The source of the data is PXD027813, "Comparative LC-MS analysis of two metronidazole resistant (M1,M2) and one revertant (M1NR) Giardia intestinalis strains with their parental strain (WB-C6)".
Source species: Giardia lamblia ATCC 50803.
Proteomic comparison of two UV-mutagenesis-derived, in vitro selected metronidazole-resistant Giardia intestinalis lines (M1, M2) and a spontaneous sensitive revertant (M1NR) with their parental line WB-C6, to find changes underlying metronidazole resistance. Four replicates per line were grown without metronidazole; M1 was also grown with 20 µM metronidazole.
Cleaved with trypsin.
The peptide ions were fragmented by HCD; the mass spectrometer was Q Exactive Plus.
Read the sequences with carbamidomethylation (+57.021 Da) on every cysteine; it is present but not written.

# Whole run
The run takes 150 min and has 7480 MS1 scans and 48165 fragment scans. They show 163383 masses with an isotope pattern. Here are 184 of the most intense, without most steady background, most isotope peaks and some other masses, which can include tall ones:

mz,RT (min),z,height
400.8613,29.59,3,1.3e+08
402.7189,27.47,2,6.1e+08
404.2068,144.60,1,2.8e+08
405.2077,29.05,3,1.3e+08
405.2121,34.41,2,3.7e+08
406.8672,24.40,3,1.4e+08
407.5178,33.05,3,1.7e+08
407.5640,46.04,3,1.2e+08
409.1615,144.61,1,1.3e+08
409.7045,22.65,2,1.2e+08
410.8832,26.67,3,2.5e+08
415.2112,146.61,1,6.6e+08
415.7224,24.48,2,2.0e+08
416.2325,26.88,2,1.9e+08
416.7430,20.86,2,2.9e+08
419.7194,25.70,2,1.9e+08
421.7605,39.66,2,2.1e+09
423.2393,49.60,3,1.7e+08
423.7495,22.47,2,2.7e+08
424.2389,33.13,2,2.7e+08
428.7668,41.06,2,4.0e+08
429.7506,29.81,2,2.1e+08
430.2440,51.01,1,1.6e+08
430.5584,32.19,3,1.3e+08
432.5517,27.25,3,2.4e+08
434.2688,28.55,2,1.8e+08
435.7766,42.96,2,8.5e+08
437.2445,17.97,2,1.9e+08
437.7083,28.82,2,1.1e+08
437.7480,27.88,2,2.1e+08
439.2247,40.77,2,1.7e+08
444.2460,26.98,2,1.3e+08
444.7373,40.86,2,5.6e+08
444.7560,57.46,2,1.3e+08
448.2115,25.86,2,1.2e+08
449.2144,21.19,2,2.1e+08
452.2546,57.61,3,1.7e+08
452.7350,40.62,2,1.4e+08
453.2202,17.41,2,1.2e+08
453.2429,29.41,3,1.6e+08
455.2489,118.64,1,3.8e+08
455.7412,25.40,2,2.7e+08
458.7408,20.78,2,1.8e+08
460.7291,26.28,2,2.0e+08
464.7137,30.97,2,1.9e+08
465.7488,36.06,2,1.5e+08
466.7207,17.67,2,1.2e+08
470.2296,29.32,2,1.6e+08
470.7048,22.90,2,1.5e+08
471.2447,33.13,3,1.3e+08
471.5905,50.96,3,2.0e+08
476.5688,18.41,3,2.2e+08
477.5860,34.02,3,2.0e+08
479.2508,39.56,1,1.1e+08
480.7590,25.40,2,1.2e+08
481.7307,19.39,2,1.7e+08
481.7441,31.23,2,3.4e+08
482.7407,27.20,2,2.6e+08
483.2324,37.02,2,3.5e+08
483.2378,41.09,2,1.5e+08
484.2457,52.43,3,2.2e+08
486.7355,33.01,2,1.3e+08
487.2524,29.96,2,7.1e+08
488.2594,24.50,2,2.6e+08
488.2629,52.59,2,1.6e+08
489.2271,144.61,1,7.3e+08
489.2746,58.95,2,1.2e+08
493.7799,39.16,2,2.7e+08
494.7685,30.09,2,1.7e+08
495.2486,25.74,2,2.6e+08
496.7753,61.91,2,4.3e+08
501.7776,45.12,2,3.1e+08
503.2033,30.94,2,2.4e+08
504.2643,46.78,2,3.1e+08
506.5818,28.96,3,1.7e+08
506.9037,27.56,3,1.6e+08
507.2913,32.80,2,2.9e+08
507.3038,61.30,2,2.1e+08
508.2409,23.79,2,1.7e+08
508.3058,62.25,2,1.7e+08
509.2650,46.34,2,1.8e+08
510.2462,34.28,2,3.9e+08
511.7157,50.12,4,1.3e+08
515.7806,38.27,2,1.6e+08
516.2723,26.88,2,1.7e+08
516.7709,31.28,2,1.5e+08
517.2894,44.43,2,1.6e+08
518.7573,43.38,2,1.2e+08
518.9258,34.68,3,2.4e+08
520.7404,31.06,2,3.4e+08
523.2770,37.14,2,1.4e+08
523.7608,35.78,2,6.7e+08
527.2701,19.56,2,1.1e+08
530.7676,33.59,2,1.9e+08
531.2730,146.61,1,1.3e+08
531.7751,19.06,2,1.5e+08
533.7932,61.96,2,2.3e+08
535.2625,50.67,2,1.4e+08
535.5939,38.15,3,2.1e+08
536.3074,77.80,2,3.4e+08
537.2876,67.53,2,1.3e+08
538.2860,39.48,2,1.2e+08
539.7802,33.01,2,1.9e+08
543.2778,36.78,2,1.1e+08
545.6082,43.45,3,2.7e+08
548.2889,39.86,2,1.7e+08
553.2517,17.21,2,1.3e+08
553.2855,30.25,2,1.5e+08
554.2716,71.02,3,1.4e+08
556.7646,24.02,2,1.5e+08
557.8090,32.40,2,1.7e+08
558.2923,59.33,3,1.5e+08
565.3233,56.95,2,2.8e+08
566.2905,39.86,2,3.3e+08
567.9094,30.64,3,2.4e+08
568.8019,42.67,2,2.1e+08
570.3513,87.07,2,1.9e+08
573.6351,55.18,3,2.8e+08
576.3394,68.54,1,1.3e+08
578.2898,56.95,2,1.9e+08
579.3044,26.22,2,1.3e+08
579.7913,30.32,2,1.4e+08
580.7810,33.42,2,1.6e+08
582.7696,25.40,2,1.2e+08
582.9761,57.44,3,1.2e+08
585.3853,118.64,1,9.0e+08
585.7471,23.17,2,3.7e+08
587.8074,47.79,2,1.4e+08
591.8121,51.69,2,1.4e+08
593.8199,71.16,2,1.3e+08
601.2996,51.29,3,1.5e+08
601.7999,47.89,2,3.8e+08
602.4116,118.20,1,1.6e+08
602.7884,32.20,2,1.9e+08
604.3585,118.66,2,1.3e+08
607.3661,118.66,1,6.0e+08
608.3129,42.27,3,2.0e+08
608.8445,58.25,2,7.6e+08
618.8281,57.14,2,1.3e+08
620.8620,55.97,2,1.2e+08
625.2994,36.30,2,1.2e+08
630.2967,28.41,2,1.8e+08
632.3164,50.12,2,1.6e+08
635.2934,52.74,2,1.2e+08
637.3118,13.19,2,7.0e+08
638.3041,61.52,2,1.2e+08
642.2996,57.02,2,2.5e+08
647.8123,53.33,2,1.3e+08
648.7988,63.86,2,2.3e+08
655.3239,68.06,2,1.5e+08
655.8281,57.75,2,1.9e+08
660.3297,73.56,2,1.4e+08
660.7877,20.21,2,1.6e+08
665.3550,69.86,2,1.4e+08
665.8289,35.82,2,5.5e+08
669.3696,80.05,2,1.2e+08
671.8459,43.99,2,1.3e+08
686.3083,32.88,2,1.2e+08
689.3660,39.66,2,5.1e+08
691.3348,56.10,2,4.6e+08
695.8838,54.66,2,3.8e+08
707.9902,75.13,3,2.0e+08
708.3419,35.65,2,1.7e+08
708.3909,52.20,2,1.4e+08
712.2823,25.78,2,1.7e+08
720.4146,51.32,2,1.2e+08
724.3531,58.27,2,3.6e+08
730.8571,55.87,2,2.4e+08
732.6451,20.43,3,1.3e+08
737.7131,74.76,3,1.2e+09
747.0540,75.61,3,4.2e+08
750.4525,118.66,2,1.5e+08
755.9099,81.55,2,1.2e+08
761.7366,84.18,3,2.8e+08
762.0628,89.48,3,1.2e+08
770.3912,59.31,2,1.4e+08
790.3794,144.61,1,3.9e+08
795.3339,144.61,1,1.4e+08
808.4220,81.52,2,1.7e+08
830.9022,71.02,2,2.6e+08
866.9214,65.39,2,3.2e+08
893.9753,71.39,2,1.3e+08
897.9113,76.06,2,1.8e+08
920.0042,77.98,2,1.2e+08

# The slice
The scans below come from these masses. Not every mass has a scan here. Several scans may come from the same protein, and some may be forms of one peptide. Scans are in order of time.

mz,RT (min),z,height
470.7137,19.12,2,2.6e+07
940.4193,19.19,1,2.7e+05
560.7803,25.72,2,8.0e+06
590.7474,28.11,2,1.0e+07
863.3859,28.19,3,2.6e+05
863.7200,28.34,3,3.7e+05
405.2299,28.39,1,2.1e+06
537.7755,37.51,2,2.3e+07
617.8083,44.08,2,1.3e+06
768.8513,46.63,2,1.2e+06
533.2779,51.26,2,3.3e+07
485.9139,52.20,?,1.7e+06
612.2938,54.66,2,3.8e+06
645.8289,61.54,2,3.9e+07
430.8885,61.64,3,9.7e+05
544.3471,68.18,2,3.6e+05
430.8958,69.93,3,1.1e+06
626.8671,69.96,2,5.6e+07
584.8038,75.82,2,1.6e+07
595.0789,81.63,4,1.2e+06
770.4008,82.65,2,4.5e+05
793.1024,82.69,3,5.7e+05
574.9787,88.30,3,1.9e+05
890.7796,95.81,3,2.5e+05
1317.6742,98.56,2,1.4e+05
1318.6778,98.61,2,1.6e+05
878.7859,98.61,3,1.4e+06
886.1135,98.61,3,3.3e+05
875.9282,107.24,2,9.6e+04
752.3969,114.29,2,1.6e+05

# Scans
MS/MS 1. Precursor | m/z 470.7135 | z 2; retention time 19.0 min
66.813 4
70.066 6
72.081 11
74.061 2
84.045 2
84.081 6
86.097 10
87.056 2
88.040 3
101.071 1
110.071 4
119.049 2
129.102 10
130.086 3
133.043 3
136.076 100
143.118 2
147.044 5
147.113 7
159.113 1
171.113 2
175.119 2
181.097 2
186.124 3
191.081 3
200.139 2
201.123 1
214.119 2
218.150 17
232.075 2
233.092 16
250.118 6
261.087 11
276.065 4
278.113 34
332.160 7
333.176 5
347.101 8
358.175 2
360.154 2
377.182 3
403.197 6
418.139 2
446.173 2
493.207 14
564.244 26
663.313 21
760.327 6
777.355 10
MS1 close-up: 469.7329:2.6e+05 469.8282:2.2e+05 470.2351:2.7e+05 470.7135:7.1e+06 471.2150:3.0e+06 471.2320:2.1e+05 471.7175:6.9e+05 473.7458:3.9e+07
Assigned peaks: 147.11 y1, 218.15 y2, 333.18 y3, 493.21 y4, 564.24 y5, 663.31 y6, 332.16 y6^2, 777.36 y7, 278.11 b2, 377.18 b3, 129.10 y1-H2O, 130.09 y1-NH3, 200.14 y2-H2O, 201.12 y2-NH3, 760.33 y7-NH3, 261.09 b2-NH3, 360.15 b3-NH3, 250.12 a2, 143.12 internal VA-CO, 171.11 internal VA, 186.12 internal NV-CO, 214.12 internal NV, 232.08 internal AC, 276.07 internal CD, 347.10 internal ACD, 418.14 internal ACDA, 446.17 internal VACD, 72.08 Imm-V, 84.08 Imm-K-NH3, 87.06 Imm-N, 88.04 Imm-D, 133.04 Imm-C(cam), 136.08 Imm-Y
Suggested sequence: YNVACDAK (firm)
Source protein: Thioredoxin-like protein (GL50803_009355, A8BT25)

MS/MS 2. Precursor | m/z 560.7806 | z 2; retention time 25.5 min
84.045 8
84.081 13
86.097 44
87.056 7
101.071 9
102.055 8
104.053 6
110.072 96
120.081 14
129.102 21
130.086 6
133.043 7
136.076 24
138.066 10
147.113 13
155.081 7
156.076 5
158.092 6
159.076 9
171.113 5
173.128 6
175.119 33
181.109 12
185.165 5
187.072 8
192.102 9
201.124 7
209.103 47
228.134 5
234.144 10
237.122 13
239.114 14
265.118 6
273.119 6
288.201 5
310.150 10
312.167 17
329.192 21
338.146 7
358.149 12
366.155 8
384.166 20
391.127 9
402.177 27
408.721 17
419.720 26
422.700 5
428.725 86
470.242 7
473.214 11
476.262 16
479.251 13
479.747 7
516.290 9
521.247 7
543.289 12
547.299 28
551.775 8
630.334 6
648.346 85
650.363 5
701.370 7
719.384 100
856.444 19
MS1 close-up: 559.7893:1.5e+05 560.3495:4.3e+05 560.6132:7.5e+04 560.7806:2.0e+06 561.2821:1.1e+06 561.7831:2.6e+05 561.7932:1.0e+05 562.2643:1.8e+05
Assigned peaks: 175.12 y1, 329.19 y3, 476.26 y4, 547.30 y5, 648.35 y6, 719.38 y7, 856.44 y8, 428.73 y8^2, 479.25 y9^2, 265.12 b2, 402.18 b3, 473.21 b4, 158.09 y1-NH3, 312.17 y3-NH3, 630.33 y6-H2O, 701.37 y7-H2O, 419.72 y8-H2O^2, 470.24 y9-H2O^2, 384.17 b3-H2O, 237.12 a2, 551.78 prec-H2O^2, 155.08 internal PG, 181.11 internal HA-CO, 209.10 internal HA, 239.11 internal TH, 310.15 internal THA, 110.07 Imm-H, 120.08 Imm-F, 136.08 Imm-Y
Suggested sequence: YTHATAFPGR (firm)
Source protein: Small ribosomal subunit protein uS2 (GL50803_7766, A8BE86)

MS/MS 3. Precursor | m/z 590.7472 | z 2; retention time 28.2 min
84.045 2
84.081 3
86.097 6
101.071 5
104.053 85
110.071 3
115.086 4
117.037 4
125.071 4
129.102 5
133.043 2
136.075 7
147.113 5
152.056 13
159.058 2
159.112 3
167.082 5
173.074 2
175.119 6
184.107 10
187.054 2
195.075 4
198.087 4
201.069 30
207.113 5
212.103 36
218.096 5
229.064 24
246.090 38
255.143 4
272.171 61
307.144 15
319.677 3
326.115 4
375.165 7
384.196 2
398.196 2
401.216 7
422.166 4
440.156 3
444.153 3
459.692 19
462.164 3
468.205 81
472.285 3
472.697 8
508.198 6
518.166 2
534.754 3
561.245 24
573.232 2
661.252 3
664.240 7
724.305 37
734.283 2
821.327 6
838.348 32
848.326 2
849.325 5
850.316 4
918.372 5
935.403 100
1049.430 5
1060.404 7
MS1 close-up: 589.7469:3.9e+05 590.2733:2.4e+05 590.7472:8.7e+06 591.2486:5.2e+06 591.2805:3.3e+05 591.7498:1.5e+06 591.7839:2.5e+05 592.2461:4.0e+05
Assigned peaks: 175.12 y1, 272.17 y2, 401.22 y3, 561.25 y4, 724.31 y5, 838.35 y6, 935.40 y7, 468.21 y7^2, 246.09 b2, 255.14 y2-NH3, 821.33 y6-NH3, 918.37 y7-NH3, 459.69 y7-NH3^2, 229.06 b2-NH3, 326.12 b3-NH3, 440.16 b4-NH3, 218.10 a2, 184.11 internal NP-CO, 212.10 internal NP, 375.17 internal PNY, 664.24 internal PNYCE, 84.05 Imm-E-H2O, 104.05 Imm-M, 133.04 Imm-C(cam), 136.08 Imm-Y
Suggested sequence: MNPNYCEPR (firm)
Source protein: Small ribosomal subunit protein uS2 (GL50803_7766, A8BE86)

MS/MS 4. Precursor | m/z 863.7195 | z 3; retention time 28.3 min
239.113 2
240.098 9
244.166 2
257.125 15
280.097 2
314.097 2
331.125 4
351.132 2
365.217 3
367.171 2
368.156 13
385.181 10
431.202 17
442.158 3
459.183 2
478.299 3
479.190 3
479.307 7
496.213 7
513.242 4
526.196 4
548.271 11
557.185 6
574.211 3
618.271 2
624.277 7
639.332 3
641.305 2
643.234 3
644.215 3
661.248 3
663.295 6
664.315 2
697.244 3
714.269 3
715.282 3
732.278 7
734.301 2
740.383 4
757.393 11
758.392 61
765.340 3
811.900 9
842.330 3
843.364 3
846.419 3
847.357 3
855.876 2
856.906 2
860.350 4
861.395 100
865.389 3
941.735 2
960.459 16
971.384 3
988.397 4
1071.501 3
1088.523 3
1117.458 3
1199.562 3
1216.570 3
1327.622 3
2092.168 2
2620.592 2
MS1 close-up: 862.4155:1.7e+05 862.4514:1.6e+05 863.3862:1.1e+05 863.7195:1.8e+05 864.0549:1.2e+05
Assigned peaks: 548.27 y6, 663.30 y7, 861.40 y9, 431.20 y9^2, 960.46 y10, 1088.52 y11, 1216.57 y12, 331.13 b3, 459.18 b4, 574.21 b5, 661.25 b6, 732.28 b7, 988.40 b9, 1071.50 y11-NH3, 1199.56 y12-NH3, 1327.62 y13-NH3, 664.32 y13-NH3^2, 314.10 b3-NH3, 442.16 b4-NH3, 557.19 b5-NH3, 643.23 b6-H2O, 644.22 b6-NH3, 714.27 b7-H2O, 842.33 b8-H2O, 257.13 internal QQ, 385.18 internal QQQ, 513.24 internal QQQQ
Suggested sequence: QSDQDSAQQQQQQQVPTDGSGAEK as its M+1 isotope (good)
Source protein: Uncharacterized protein (GL50803_008512, A8BBA1)

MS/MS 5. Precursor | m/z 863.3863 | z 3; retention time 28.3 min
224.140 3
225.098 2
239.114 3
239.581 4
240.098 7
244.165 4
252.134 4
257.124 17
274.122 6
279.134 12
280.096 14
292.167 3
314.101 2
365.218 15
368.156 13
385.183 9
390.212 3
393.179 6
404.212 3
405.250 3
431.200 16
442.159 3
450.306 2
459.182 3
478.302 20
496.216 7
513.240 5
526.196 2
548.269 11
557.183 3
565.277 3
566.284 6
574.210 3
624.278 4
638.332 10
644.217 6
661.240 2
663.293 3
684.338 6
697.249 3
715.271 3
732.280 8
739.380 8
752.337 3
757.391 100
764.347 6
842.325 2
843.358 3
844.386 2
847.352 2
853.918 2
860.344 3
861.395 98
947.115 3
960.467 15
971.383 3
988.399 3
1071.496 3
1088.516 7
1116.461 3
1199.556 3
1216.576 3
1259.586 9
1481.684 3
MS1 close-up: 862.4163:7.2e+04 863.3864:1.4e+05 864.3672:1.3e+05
Assigned peaks: 404.21 y4, 548.27 y6, 663.29 y7, 764.35 y8, 861.40 y9, 431.20 y9^2, 960.47 y10, 1088.52 y11, 1216.58 y12, 459.18 b4, 574.21 b5, 661.24 b6, 732.28 b7, 860.34 b8, 988.40 b9, 1116.46 b10, 1071.50 y11-NH3, 1199.56 y12-NH3, 314.10 b3-NH3, 442.16 b4-NH3, 557.18 b5-NH3, 644.22 b6-NH3, 842.33 b8-H2O, 971.38 b9-NH3, 385.18 internal QQQ, 513.24 internal QQQQ
Suggested sequence: QSDQDSAQQQQQQQVPTDGSGAEK (firm)
Source protein: Uncharacterized protein (GL50803_008512, A8BBA1)

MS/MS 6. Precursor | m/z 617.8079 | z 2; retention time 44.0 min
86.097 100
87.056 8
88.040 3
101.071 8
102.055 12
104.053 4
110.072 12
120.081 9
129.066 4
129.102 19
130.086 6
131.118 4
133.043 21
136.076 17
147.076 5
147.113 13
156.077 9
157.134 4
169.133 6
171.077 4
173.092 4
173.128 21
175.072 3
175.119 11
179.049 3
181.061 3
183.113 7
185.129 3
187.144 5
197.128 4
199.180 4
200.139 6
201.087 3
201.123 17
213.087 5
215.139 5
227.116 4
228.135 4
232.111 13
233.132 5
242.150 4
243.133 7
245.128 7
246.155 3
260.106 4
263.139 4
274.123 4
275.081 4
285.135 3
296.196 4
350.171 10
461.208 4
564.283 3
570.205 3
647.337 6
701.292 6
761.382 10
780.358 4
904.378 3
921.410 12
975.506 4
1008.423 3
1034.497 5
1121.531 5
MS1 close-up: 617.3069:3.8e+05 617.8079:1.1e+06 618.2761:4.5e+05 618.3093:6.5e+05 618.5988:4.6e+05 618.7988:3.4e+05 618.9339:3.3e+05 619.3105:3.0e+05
Assigned peaks: 147.11 y1, 647.34 y6, 761.38 y7, 921.41 y8, 461.21 y8^2, 1034.50 y9, 1121.53 y10, 201.12 b2, 129.10 y1-H2O, 130.09 y1-NH3, 904.38 y8-NH3, 183.11 b2-H2O, 296.20 b3-H2O, 173.13 a2, 200.14 internal NL-CO, 228.14 internal NL, 274.12 internal LC, 275.08 internal CN, 86.10 Imm-L/I, 87.06 Imm-N, 88.04 Imm-D, 133.04 Imm-C(cam)
Suggested sequence: ISLCNSDANLK (firm)
Source protein: Small ribosomal subunit protein uS2 (GL50803_7766, A8BE86)

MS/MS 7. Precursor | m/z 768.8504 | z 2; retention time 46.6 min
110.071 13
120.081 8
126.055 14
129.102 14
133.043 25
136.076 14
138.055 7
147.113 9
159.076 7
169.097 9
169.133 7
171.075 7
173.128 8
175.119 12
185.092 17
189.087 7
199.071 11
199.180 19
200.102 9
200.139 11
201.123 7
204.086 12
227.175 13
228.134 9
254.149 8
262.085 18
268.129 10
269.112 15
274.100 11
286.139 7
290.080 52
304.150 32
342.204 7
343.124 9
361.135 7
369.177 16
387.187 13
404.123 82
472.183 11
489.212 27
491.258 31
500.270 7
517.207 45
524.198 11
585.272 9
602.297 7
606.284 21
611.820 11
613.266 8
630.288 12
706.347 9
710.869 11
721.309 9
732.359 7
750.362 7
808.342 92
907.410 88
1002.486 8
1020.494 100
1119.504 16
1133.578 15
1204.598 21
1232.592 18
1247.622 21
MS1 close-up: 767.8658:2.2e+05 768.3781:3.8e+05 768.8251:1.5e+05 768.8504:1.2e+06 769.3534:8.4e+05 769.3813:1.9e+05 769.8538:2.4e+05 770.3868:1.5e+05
Assigned peaks: 175.12 y1, 491.26 y5, 606.28 y6, 721.31 y7, 808.34 y8, 907.41 y9, 1020.49 y10, 1133.58 y11, 1247.62 y12, 290.08 b2, 404.12 b3, 517.21 b4, 630.29 b5, 1002.49 y10-H2O, 613.27 b5-NH3, 133.04 a1, 262.09 a2, 489.21 a4, 602.30 a5, 159.08 internal GT, 199.18 internal IL-CO, 200.14 internal NI-CO, 227.18 internal IL, 228.13 internal NI, 274.10 internal DGT
Suggested sequence: CENILVSDDGTGTR (firm)
Source protein: Kinase, CMGC RCK (GL50803_006700, A8BXS8)

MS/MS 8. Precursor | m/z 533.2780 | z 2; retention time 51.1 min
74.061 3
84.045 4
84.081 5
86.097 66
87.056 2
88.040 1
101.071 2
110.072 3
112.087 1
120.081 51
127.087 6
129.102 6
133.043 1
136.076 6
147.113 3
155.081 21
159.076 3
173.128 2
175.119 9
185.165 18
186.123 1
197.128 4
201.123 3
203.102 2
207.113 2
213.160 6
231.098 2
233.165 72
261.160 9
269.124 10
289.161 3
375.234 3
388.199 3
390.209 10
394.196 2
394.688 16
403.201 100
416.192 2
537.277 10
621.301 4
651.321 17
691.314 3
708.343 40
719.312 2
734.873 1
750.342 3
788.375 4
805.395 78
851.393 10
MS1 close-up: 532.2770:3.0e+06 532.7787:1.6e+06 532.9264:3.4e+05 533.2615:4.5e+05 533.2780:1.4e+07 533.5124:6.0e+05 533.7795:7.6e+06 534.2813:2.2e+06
Assigned peaks: 175.12 y1, 289.16 y2, 390.21 y3, 537.28 y4, 651.32 y5, 708.34 y6, 805.40 y7, 403.20 y7^2, 261.16 b2, 691.31 y6-NH3, 788.38 y7-NH3, 394.20 y7-H2O^2, 394.69 y7-NH3^2, 233.17 a2, 127.09 internal PG-CO, 155.08 internal PG, 269.12 internal PGN, 416.19 internal PGNF, 74.06 Imm-T, 86.10 Imm-L/I, 87.06 Imm-N, 112.09 Imm-R-NH3, 120.08 Imm-F
Suggested sequence: FIPGNFTNR (firm)
Source protein: Small ribosomal subunit protein uS2 (GL50803_7766, A8BE86)

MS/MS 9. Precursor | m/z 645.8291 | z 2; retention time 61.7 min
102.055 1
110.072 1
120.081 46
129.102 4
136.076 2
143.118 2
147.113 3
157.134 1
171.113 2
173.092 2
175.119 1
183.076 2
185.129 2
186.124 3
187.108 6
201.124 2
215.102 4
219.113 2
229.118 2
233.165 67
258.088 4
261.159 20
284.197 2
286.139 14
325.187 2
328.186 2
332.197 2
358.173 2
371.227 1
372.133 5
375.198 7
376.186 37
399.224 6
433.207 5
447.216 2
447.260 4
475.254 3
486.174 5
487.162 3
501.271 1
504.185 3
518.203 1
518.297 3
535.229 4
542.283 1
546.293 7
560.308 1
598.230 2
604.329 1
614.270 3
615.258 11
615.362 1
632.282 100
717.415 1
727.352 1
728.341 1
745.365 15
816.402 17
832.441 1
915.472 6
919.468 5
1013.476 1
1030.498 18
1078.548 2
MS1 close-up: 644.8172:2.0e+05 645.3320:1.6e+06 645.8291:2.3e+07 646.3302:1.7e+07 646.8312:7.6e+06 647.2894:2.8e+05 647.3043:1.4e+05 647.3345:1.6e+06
Assigned peaks: 147.11 y1, 375.20 y3, 535.23 y4, 632.28 y5, 745.37 y6, 816.40 y7, 915.47 y8, 261.16 b2, 376.19 b3, 475.25 b4, 546.29 b5, 1030.50 b9, 129.10 y1-H2O, 518.20 y4-NH3, 615.26 y5-NH3, 728.34 y6-NH3, 358.17 b3-H2O, 1013.48 b9-NH3, 233.17 a2, 447.26 a4, 518.30 a5, 143.12 internal VA-CO, 157.13 internal AI-CO, 171.11 internal VA, 185.13 internal AI, 187.11 internal DV-CO, 201.12 internal ID-CO, 215.10 internal DV, 229.12 internal ID, 284.20 internal VAI, 286.14 internal DVA, 328.19 internal IDV, 372.13 internal PCN, 399.22 internal IDVA, 486.17 internal PCNN, 120.08 Imm-F
Suggested sequence: FIDVAIPCNNK (firm)
Source protein: Small ribosomal subunit protein uS2 (GL50803_7766, A8BE86)

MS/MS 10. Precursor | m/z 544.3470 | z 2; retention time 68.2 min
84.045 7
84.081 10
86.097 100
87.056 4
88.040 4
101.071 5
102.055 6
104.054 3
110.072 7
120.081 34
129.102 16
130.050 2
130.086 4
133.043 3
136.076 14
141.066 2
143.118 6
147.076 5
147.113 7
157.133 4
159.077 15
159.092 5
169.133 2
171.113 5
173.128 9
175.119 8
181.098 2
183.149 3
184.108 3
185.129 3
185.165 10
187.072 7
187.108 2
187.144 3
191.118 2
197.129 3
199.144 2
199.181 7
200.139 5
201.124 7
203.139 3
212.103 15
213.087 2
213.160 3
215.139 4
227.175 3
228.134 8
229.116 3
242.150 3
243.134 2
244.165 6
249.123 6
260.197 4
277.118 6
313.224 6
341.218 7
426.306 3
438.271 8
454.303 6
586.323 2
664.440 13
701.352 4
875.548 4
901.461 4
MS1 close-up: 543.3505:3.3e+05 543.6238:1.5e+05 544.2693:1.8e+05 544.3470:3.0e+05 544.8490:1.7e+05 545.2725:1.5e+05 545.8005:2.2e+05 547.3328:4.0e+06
Assigned peaks: 147.11 y1, 244.17 y2, 454.30 y4, 664.44 y6, 438.27 y8^2, 213.16 b2, 129.10 y1-H2O, 130.09 y1-NH3, 185.17 a2, 84.08 Imm-K-NH3, 86.10 Imm-L/I, 87.06 Imm-N
Suggested sequence: VLPNPLPLPK (fair)
Source protein: Queuine tRNA-ribosyltransferase (GL50803_006531, A8BE13), if the peptide is right

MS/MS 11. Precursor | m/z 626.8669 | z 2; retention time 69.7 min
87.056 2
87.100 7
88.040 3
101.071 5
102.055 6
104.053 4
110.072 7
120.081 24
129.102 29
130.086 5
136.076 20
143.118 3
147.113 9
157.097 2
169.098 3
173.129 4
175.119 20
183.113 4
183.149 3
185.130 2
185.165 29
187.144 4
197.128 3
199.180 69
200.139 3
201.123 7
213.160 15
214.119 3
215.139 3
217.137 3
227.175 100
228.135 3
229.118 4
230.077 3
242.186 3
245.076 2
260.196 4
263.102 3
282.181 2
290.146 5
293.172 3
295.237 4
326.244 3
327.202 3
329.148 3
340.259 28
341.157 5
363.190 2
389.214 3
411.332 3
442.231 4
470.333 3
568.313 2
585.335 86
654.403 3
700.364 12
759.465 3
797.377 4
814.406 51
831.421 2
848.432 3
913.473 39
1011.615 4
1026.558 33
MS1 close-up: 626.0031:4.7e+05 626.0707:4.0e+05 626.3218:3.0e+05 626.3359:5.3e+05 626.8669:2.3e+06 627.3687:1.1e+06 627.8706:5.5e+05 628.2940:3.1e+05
Assigned peaks: 175.12 y1, 290.15 y2, 389.21 y3, 585.34 y5, 293.17 y5^2, 700.36 y6, 814.41 y7, 913.47 y8, 1026.56 y9, 227.18 b2, 340.26 b3, 568.31 y5-NH3, 797.38 y7-NH3, 199.18 a2, 185.17 internal LV-CO, 197.13 internal PV, 213.16 internal LV, 214.12 internal VN, 230.08 internal ND, 326.24 internal LLV, 327.20 internal LVN, 329.15 internal VND, 442.23 internal LVND, 87.06 Imm-N, 88.04 Imm-D
Suggested sequence: LLLVNDPVVDR (firm)
Source protein: Small ribosomal subunit protein uS2 (GL50803_7766, A8BE86)

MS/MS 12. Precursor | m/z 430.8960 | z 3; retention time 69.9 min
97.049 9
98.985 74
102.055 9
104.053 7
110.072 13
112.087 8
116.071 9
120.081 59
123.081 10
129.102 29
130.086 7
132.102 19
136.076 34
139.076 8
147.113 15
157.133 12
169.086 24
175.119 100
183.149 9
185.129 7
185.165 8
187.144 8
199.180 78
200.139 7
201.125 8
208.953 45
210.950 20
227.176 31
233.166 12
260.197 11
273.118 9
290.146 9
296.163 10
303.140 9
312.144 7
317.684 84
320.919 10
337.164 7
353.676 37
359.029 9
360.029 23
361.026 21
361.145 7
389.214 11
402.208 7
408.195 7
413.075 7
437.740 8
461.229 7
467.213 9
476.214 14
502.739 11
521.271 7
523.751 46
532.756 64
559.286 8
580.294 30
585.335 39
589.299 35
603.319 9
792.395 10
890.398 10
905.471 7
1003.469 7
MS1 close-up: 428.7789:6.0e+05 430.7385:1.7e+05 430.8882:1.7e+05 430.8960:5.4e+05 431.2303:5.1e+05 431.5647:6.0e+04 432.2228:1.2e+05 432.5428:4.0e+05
Relative to scan 11, the neutral mass is about 37.95 Da heavier. The peaks in common include that scan's b2, y1, y2, y3 and y5.
Assigned peaks: 175.12 y1, 290.15 y2, 389.21 y3, 585.34 y5, 476.21 y8^2, 532.76 y9^2, 589.30 y10^2, 227.18 b2, 273.12 y2-NH3, 361.15 y6-NH3^2, 467.21 y8-H2O^2, 523.75 y9-H2O^2, 580.29 y10-H2O^2, 199.18 a2, 112.09 Imm-R-NH3
Suggested sequence: LLLVNDPVVDR + a calcium ion in place of two protons (+37.947 Da) (site open) (good)
Source protein: Small ribosomal subunit protein uS2 (GL50803_7766, A8BE86)

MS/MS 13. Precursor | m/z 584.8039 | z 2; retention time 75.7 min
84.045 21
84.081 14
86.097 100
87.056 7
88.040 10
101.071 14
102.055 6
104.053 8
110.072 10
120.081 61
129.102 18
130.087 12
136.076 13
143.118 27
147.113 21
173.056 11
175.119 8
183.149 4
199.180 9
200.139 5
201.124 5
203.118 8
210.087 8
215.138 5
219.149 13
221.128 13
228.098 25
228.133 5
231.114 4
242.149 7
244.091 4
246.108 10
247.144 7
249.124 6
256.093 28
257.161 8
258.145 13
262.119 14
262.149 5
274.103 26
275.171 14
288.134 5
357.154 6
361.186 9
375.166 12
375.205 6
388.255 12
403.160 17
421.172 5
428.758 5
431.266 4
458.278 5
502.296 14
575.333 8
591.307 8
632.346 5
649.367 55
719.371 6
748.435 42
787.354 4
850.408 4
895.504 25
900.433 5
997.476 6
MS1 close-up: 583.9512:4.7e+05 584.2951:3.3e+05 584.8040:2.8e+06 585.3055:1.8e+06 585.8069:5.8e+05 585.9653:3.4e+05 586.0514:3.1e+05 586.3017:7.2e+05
Assigned peaks: 147.11 y1, 275.17 y2, 388.26 y3, 502.30 y4, 649.37 y5, 748.44 y6, 895.50 y7, 173.06 b2, 274.10 b3, 421.17 b4, 129.10 y1-H2O, 130.09 y1-NH3, 257.16 y2-H2O, 258.15 y2-NH3, 632.35 y5-NH3, 256.09 b3-H2O, 403.16 b4-H2O, 88.04 a1, 246.11 a3, 200.14 internal NL-CO, 219.15 internal FV-CO, 221.13 internal TF-CO, 228.13 internal NL, 231.11 internal TF-H2O, 242.15 internal LQ, 247.14 internal FV, 249.12 internal TF, 262.12 internal FN, 361.19 internal VFN, 375.21 internal FNL, 84.05 Imm-Q-NH3, 84.08 Imm-K-NH3, 86.10 Imm-L/I, 87.06 Imm-N, 101.07 Imm-Q, 120.08 Imm-F
Suggested sequence: DGTFVFNLQK (firm)
Source protein: Small ribosomal subunit protein uS2 (GL50803_7766, A8BE86)

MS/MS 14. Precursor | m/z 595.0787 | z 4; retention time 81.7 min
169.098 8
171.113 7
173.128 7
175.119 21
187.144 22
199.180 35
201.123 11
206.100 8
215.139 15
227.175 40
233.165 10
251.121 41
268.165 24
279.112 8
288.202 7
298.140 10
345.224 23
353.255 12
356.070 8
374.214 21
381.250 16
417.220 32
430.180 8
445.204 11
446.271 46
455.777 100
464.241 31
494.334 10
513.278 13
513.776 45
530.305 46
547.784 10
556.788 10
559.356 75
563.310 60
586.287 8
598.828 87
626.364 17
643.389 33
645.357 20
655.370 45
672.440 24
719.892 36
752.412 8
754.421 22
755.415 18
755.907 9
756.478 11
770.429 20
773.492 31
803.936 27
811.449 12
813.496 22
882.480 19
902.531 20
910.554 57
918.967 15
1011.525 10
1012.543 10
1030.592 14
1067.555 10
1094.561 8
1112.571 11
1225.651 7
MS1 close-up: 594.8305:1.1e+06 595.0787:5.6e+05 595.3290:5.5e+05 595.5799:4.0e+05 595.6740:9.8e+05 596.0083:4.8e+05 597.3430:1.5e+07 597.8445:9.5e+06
Assigned peaks: 175.12 y1, 374.21 y3, 464.24 y8^2, 513.78 y9^2, 563.31 y10^2, 598.83 y11^2, 655.37 y12^2, 719.89 y13^2, 755.42 y14^2, 803.94 y15^2, 918.97 y17^2, 227.18 b2, 770.43 b7, 1067.56 b10, 752.41 b7-H2O, 199.18 a2, 298.14 internal PAE
Suggested sequence: ILVTIDDPAEIAVVANRPDAQR as its M+1 isotope (firm)
Source protein: Small ribosomal subunit protein uS2 (GL50803_7766, A8BE86)

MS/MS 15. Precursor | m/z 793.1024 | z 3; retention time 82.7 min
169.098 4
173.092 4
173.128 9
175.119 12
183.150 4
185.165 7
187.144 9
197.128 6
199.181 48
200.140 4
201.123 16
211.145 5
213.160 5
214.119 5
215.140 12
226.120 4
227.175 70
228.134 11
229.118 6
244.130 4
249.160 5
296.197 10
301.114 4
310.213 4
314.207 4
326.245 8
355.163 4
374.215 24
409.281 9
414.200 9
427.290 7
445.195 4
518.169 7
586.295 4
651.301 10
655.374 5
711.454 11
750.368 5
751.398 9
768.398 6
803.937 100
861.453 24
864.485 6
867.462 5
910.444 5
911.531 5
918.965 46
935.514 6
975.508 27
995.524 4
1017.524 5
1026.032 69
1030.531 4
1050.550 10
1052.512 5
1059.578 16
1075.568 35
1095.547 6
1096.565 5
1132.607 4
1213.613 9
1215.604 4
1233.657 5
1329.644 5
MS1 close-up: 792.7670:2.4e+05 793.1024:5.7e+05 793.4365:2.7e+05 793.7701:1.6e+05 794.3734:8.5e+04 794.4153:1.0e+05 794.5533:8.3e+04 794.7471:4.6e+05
Assigned peaks: 175.12 y1, 374.22 y3, 586.30 y5, 655.37 y12^2, 803.94 y15^2, 861.45 y16^2, 918.97 y17^2, 975.51 y18^2, 1026.03 y19^2, 1075.57 y20^2, 227.18 b2, 326.25 b3, 427.29 b4, 910.44 y8-NH3, 1017.52 y19-NH3^2, 409.28 b4-H2O, 199.18 a2, 169.10 internal PA, 173.13 internal VT-CO, 185.17 internal LV-CO, 187.14 internal TI-CO, 197.13 internal TI-H2O, 201.12 internal VT, 213.16 internal LV, 215.14 internal TI, 229.12 internal ID, 296.20 internal LVT-H2O, 314.21 internal LVT, 445.20 internal TIDD
Suggested sequence: ILVTIDDPAEIAVVANRPDAQR as its M+1 isotope (good)
Source protein: Small ribosomal subunit protein uS2 (GL50803_7766, A8BE86)

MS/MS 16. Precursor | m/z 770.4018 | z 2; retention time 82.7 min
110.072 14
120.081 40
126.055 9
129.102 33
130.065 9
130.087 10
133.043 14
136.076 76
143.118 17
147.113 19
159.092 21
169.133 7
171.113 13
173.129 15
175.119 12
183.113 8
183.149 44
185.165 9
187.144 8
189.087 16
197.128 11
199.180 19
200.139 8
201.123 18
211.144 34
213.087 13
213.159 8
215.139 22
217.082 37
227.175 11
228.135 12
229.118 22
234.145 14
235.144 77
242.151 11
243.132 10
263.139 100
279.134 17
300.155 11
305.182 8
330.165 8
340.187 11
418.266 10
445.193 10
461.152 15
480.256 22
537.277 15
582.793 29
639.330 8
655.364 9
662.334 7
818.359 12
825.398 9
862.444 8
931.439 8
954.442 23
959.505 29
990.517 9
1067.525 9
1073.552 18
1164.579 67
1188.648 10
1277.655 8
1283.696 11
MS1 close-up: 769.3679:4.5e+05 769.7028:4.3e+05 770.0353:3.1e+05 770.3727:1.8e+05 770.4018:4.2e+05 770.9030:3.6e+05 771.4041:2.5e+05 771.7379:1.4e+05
Assigned peaks: 147.11 y1, 234.15 y2, 662.33 y6, 825.40 y7, 954.44 y8, 1067.53 y9, 1164.58 y10, 582.79 y10^2, 1277.66 y11, 639.33 y11^2, 263.14 b2, 129.10 y1-H2O, 130.09 y1-NH3, 235.14 a2, 300.16 internal ADL, 340.19 internal PIE, 136.08 Imm-Y
Suggested sequence: YVIPIEYEADLSK (firm)
Source protein: Uncharacterized protein (GL50803_008512, A8BBA1)

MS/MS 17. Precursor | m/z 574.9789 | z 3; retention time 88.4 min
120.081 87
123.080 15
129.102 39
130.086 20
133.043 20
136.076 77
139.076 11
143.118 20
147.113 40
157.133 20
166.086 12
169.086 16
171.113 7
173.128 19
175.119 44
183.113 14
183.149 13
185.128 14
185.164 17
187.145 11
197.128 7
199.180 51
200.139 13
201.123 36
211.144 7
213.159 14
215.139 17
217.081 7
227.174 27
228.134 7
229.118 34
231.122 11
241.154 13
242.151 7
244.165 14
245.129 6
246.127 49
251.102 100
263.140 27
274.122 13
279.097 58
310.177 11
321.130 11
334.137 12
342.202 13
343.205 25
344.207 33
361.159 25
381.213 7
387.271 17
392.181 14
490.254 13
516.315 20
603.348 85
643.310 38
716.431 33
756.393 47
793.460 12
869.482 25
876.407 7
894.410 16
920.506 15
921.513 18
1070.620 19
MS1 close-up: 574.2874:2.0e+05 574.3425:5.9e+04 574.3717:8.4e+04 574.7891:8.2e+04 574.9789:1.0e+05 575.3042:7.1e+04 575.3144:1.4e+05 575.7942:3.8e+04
Assigned peaks: 175.12 y1, 387.27 y3, 516.32 y4, 603.35 y5, 716.43 y6, 1070.62 y10, 274.12 b2, 894.41 b8, 876.41 b8-H2O, 133.04 a1, 246.13 a2, 342.20 internal ELV
Suggested sequence: CLELHGPSLLSELVR (firm)
Source protein: Queuine tRNA-ribosyltransferase (GL50803_006531, A8BE13)
Apparently also in the isolation window: DYLIFDAYK (2+, m/z 574.29): 147.11 y1, 279.10 b2, 310.18 y2, 381.21 y3, 392.18 b3, 643.31 y5, 756.39 y6, 869.48 y7

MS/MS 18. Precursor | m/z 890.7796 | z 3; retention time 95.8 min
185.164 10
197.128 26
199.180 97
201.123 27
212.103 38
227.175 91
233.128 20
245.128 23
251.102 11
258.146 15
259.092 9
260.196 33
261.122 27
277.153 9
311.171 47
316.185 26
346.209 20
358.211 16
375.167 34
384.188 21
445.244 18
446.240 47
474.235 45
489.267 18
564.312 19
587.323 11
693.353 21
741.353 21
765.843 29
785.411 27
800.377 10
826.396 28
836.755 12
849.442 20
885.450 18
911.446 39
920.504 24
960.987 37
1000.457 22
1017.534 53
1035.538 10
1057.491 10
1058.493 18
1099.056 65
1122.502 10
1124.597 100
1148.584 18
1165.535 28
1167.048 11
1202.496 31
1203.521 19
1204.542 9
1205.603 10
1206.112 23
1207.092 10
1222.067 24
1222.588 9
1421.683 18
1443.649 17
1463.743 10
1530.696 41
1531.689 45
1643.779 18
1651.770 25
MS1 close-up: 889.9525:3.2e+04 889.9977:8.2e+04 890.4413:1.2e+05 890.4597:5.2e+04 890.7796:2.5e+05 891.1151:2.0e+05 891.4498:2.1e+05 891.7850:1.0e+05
Assigned peaks: 346.21 y3, 564.31 y5, 693.35 y6, 1035.54 y9, 1421.68 y12, 1651.77 y14, 826.40 y14^2, 911.45 y16^2, 960.99 y17^2, 1017.53 y18^2, 1099.06 y19^2, 1148.58 y20^2, 1205.60 y21^2, 261.12 b2, 375.17 b3, 474.24 b4, 849.44 b7, 920.50 b8, 258.15 y2-NH3, 233.13 a2, 446.24 a4, 311.17 internal PNV, 1206.11 y21^2 iso1
Suggested sequence: YPNVYLVAVTEEEQDKVEAFAQK (firm)
Source protein: Thioredoxin-like protein (GL50803_009355, A8BT25)

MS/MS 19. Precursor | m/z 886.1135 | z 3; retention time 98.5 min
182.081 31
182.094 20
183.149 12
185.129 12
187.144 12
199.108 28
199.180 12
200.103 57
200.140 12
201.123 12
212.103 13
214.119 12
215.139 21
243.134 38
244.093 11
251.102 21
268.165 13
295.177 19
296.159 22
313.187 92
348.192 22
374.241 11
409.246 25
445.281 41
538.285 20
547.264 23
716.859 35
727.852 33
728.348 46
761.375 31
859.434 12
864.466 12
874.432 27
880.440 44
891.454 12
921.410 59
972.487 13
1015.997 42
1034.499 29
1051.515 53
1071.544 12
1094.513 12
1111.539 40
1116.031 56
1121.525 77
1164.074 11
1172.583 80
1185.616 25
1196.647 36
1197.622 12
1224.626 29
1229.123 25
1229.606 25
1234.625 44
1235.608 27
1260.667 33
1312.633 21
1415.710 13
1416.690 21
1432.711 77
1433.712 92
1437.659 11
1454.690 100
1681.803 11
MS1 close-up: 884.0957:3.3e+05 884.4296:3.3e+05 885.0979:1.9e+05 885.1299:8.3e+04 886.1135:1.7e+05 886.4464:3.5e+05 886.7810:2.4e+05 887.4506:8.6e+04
Assigned peaks: no ion series assigned
Suggested sequence: unidentified

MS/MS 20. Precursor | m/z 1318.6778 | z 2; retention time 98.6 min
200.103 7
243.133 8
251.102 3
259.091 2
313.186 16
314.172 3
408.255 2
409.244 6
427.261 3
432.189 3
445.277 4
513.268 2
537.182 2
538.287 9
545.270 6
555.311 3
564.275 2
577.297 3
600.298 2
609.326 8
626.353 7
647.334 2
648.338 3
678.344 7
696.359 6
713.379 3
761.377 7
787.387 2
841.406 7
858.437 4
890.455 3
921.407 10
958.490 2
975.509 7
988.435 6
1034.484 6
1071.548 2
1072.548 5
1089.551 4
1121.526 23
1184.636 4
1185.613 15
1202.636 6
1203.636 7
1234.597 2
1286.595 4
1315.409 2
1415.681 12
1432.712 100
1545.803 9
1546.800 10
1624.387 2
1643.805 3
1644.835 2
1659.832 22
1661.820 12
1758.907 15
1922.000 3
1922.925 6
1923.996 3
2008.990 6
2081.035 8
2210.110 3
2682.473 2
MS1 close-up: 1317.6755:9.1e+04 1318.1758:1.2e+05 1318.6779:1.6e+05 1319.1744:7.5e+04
Assigned peaks: 445.28 y4, 647.33 y6, 761.38 y7, 921.41 y8, 1034.48 y9, 1121.53 y10, 1234.60 y11, 1432.71 y13, 1545.80 y14, 1659.83 y15, 1758.91 y16, 2008.99 y18, 200.10 b2, 313.19 b3, 555.31 b5, 626.35 b6, 713.38 b7, 975.51 b9, 1089.55 b10, 1202.64 b11, 1415.68 y13-NH3, 408.26 b4-H2O, 409.24 b4-NH3, 538.29 b5-NH3, 609.33 b6-NH3, 696.36 b7-NH3, 858.44 b8-H2O, 958.49 b9-NH3, 1071.55 b10-H2O, 1184.64 b11-H2O, 1185.61 b11-NH3, 243.13 internal LE, 251.10 internal SY, 314.17 internal LEA, 648.34 y6 iso1, 1072.55 b10-H2O iso1, 1203.64 b11 iso1, 1546.80 y14 iso1
Suggested sequence: QAILEASYVNIPTISLCNSDANLK as its M+2 isotope (firm)
Source protein: Small ribosomal subunit protein uS2 (GL50803_7766, A8BE86)

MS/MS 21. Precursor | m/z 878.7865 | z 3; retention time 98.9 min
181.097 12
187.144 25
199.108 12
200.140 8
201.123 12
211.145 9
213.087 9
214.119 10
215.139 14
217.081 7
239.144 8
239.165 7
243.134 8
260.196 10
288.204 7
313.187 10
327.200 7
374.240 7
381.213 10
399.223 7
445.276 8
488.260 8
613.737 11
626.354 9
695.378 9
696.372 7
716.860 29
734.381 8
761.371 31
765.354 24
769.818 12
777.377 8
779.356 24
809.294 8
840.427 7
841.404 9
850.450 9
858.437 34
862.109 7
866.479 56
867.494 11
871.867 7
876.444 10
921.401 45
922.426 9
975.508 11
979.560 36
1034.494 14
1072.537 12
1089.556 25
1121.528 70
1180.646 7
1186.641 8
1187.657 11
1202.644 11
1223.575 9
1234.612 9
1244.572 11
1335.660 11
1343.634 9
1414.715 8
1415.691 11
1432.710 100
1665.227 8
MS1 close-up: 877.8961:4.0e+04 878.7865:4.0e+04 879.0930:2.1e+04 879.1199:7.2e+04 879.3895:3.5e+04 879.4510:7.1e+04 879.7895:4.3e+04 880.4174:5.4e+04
Compared with scan 6, the neutral mass is about 1399.74 Da heavier. The peaks in common include that scan's y7, y8, y9 and y10.
Assigned peaks: 260.20 y2, 374.24 y3, 445.28 y4, 761.37 y7, 921.40 y8, 1034.49 y9, 1121.53 y10, 1234.61 y11, 1335.66 y12, 1432.71 y13, 716.86 y13^2, 313.19 b3, 626.35 b6, 876.44 b8, 975.51 b9, 1089.56 b10, 1202.64 b11, 1414.72 y13-H2O, 1415.69 y13-NH3, 695.38 b7-H2O, 858.44 b8-H2O, 1072.54 b10-NH3, 181.10 internal PT-H2O, 187.14 internal TI-CO, 199.11 internal PT, 201.12 internal IS, 211.15 internal IP, 214.12 internal VN, 215.14 internal TI, 243.13 internal LE, 327.20 internal VNI, 399.22 internal PTIS
Suggested sequence: QAILEASYVNIPTISLCNSDANLK (firm)
Source protein: Small ribosomal subunit protein uS2 (GL50803_7766, A8BE86)

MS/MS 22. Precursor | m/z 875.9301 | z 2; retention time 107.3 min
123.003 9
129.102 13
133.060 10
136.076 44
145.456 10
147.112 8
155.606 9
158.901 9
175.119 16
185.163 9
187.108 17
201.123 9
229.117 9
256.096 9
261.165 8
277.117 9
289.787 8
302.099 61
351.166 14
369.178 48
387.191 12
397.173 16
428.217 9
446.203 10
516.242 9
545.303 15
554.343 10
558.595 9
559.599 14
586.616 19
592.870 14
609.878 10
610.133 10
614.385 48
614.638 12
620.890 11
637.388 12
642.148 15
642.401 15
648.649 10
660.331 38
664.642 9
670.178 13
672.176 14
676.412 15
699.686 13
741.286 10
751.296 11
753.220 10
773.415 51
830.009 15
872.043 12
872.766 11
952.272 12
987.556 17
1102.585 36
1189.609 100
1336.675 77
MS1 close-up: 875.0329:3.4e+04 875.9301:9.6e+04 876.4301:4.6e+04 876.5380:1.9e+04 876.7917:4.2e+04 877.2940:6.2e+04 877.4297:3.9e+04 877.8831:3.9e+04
Assigned peaks: 175.12 y1, 545.30 y4, 660.33 y5, 773.42 y6, 987.56 y8, 1102.59 y9, 1189.61 y10, 1336.68 y11, 302.10 b3, 397.17 b4-H2O
Suggested sequence: EDGLFSDTLLDELQR (firm)
Source protein: Rho GAP (GL50803_0010056, A8B9C7)

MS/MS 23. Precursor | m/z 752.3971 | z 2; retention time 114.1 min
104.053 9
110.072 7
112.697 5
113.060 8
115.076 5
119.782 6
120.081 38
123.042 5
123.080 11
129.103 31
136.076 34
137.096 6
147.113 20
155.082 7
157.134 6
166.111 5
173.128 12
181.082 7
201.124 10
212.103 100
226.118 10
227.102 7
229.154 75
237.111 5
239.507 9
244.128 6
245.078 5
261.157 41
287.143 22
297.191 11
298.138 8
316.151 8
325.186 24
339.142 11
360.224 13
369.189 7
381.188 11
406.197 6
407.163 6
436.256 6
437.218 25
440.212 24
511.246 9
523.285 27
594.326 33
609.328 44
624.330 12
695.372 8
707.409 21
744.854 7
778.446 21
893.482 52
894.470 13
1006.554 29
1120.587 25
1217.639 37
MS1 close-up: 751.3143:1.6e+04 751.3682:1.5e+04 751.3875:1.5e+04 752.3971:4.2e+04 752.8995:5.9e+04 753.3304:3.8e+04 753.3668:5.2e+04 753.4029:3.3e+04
Assigned peaks: 147.11 y1, 261.16 y2, 360.22 y3, 523.29 y4, 594.33 y5, 707.41 y6, 778.45 y7, 893.48 y8, 1006.55 y9, 1120.59 y10, 1217.64 y11, 609.33 y11^2, 287.14 b2, 129.10 y1-H2O, 244.13 y2-NH3, 212.10 internal PN, 325.19 internal LPN, 440.21 internal PNID, 624.33 internal PNIDAL, 104.05 Imm-M, 136.08 Imm-Y
Suggested sequence: [Acetyl]-MLPNIDALAYVNK (firm)
Source protein: Thioredoxin-like protein (GL50803_009355, A8BT25)

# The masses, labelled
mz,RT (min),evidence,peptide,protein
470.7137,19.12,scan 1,YNVACDAK,Thioredoxin-like protein (A8BT25)
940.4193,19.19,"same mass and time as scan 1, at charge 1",YNVACDAK,Thioredoxin-like protein (A8BT25)
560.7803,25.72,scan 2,YTHATAFPGR,GL50803_7766
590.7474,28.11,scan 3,MNPNYCEPR,GL50803_7766
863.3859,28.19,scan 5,QSDQDSAQQQQQQQVPTDGSGAEK,Uncharacterized protein (A8BBA1)
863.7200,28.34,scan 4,QSDQDSAQQQQQQQVPTDGSGAEK as its M+1 isotope,Uncharacterized protein (A8BBA1)
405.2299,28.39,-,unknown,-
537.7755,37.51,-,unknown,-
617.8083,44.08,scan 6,ISLCNSDANLK,GL50803_7766
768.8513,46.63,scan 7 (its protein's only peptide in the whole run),CENILVSDDGTGTR,"Kinase, CMGC RCK (A8BXS8) (rests on one peptide)"
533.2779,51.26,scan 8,FIPGNFTNR,GL50803_7766
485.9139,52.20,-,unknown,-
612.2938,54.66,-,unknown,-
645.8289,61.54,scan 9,FIDVAIPCNNK,GL50803_7766
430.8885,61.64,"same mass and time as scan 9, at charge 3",FIDVAIPCNNK,GL50803_7766
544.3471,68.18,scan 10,VLPNPLPLPK (uncertain),"Queuine tRNA-ribosyltransferase (A8BE13), if the peptide is right"
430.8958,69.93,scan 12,"LLLVNDPVVDR, carrying a calcium ion in place of two protons (+37.947 Da) at an undetermined site",GL50803_7766
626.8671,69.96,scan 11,LLLVNDPVVDR,GL50803_7766
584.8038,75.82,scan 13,DGTFVFNLQK,GL50803_7766
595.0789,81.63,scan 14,ILVTIDDPAEIAVVANRPDAQR as its M+1 isotope,GL50803_7766
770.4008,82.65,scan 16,YVIPIEYEADLSK,Uncharacterized protein (A8BBA1)
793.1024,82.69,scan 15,ILVTIDDPAEIAVVANRPDAQR as its M+1 isotope,GL50803_7766
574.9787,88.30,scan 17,CLELHGPSLLSELVR,Queuine tRNA-ribosyltransferase (A8BE13)
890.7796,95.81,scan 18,YPNVYLVAVTEEEQDKVEAFAQK,Thioredoxin-like protein (A8BT25)
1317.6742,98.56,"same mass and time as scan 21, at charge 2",QAILEASYVNIPTISLCNSDANLK,GL50803_7766
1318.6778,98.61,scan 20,QAILEASYVNIPTISLCNSDANLK as its M+2 isotope,GL50803_7766
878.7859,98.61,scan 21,QAILEASYVNIPTISLCNSDANLK,GL50803_7766
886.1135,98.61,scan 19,unknown,-
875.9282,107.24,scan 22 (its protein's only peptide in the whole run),EDGLFSDTLLDELQR,Rho GAP (A8B9C7) (rests on one peptide)
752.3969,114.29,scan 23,[Acetyl]-MLPNIDALAYVNK,Thioredoxin-like protein (A8BT25)

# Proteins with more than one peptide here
- Scans 1, 18 and 23: 3 peptides of Thioredoxin-like protein (GL50803_009355, A8BT25). These scans cover residues 1-13, 49-71 and 78-85 of its 134 residues.
- Scans 2, 3, 6, 8, 9, 11, 12, 13, 14, 15, 20 and 21: 9 peptides of Small ribosomal subunit protein uS2 (GL50803_7766, A8BE86). These scans cover residues 49-58, 69-90 and 98-171 of its 245 residues.
- Scans 4, 5 and 16: 2 peptides of Uncharacterized protein (GL50803_008512, A8BBA1). These scans cover residues 388-411 and 416-428 of its 518 residues.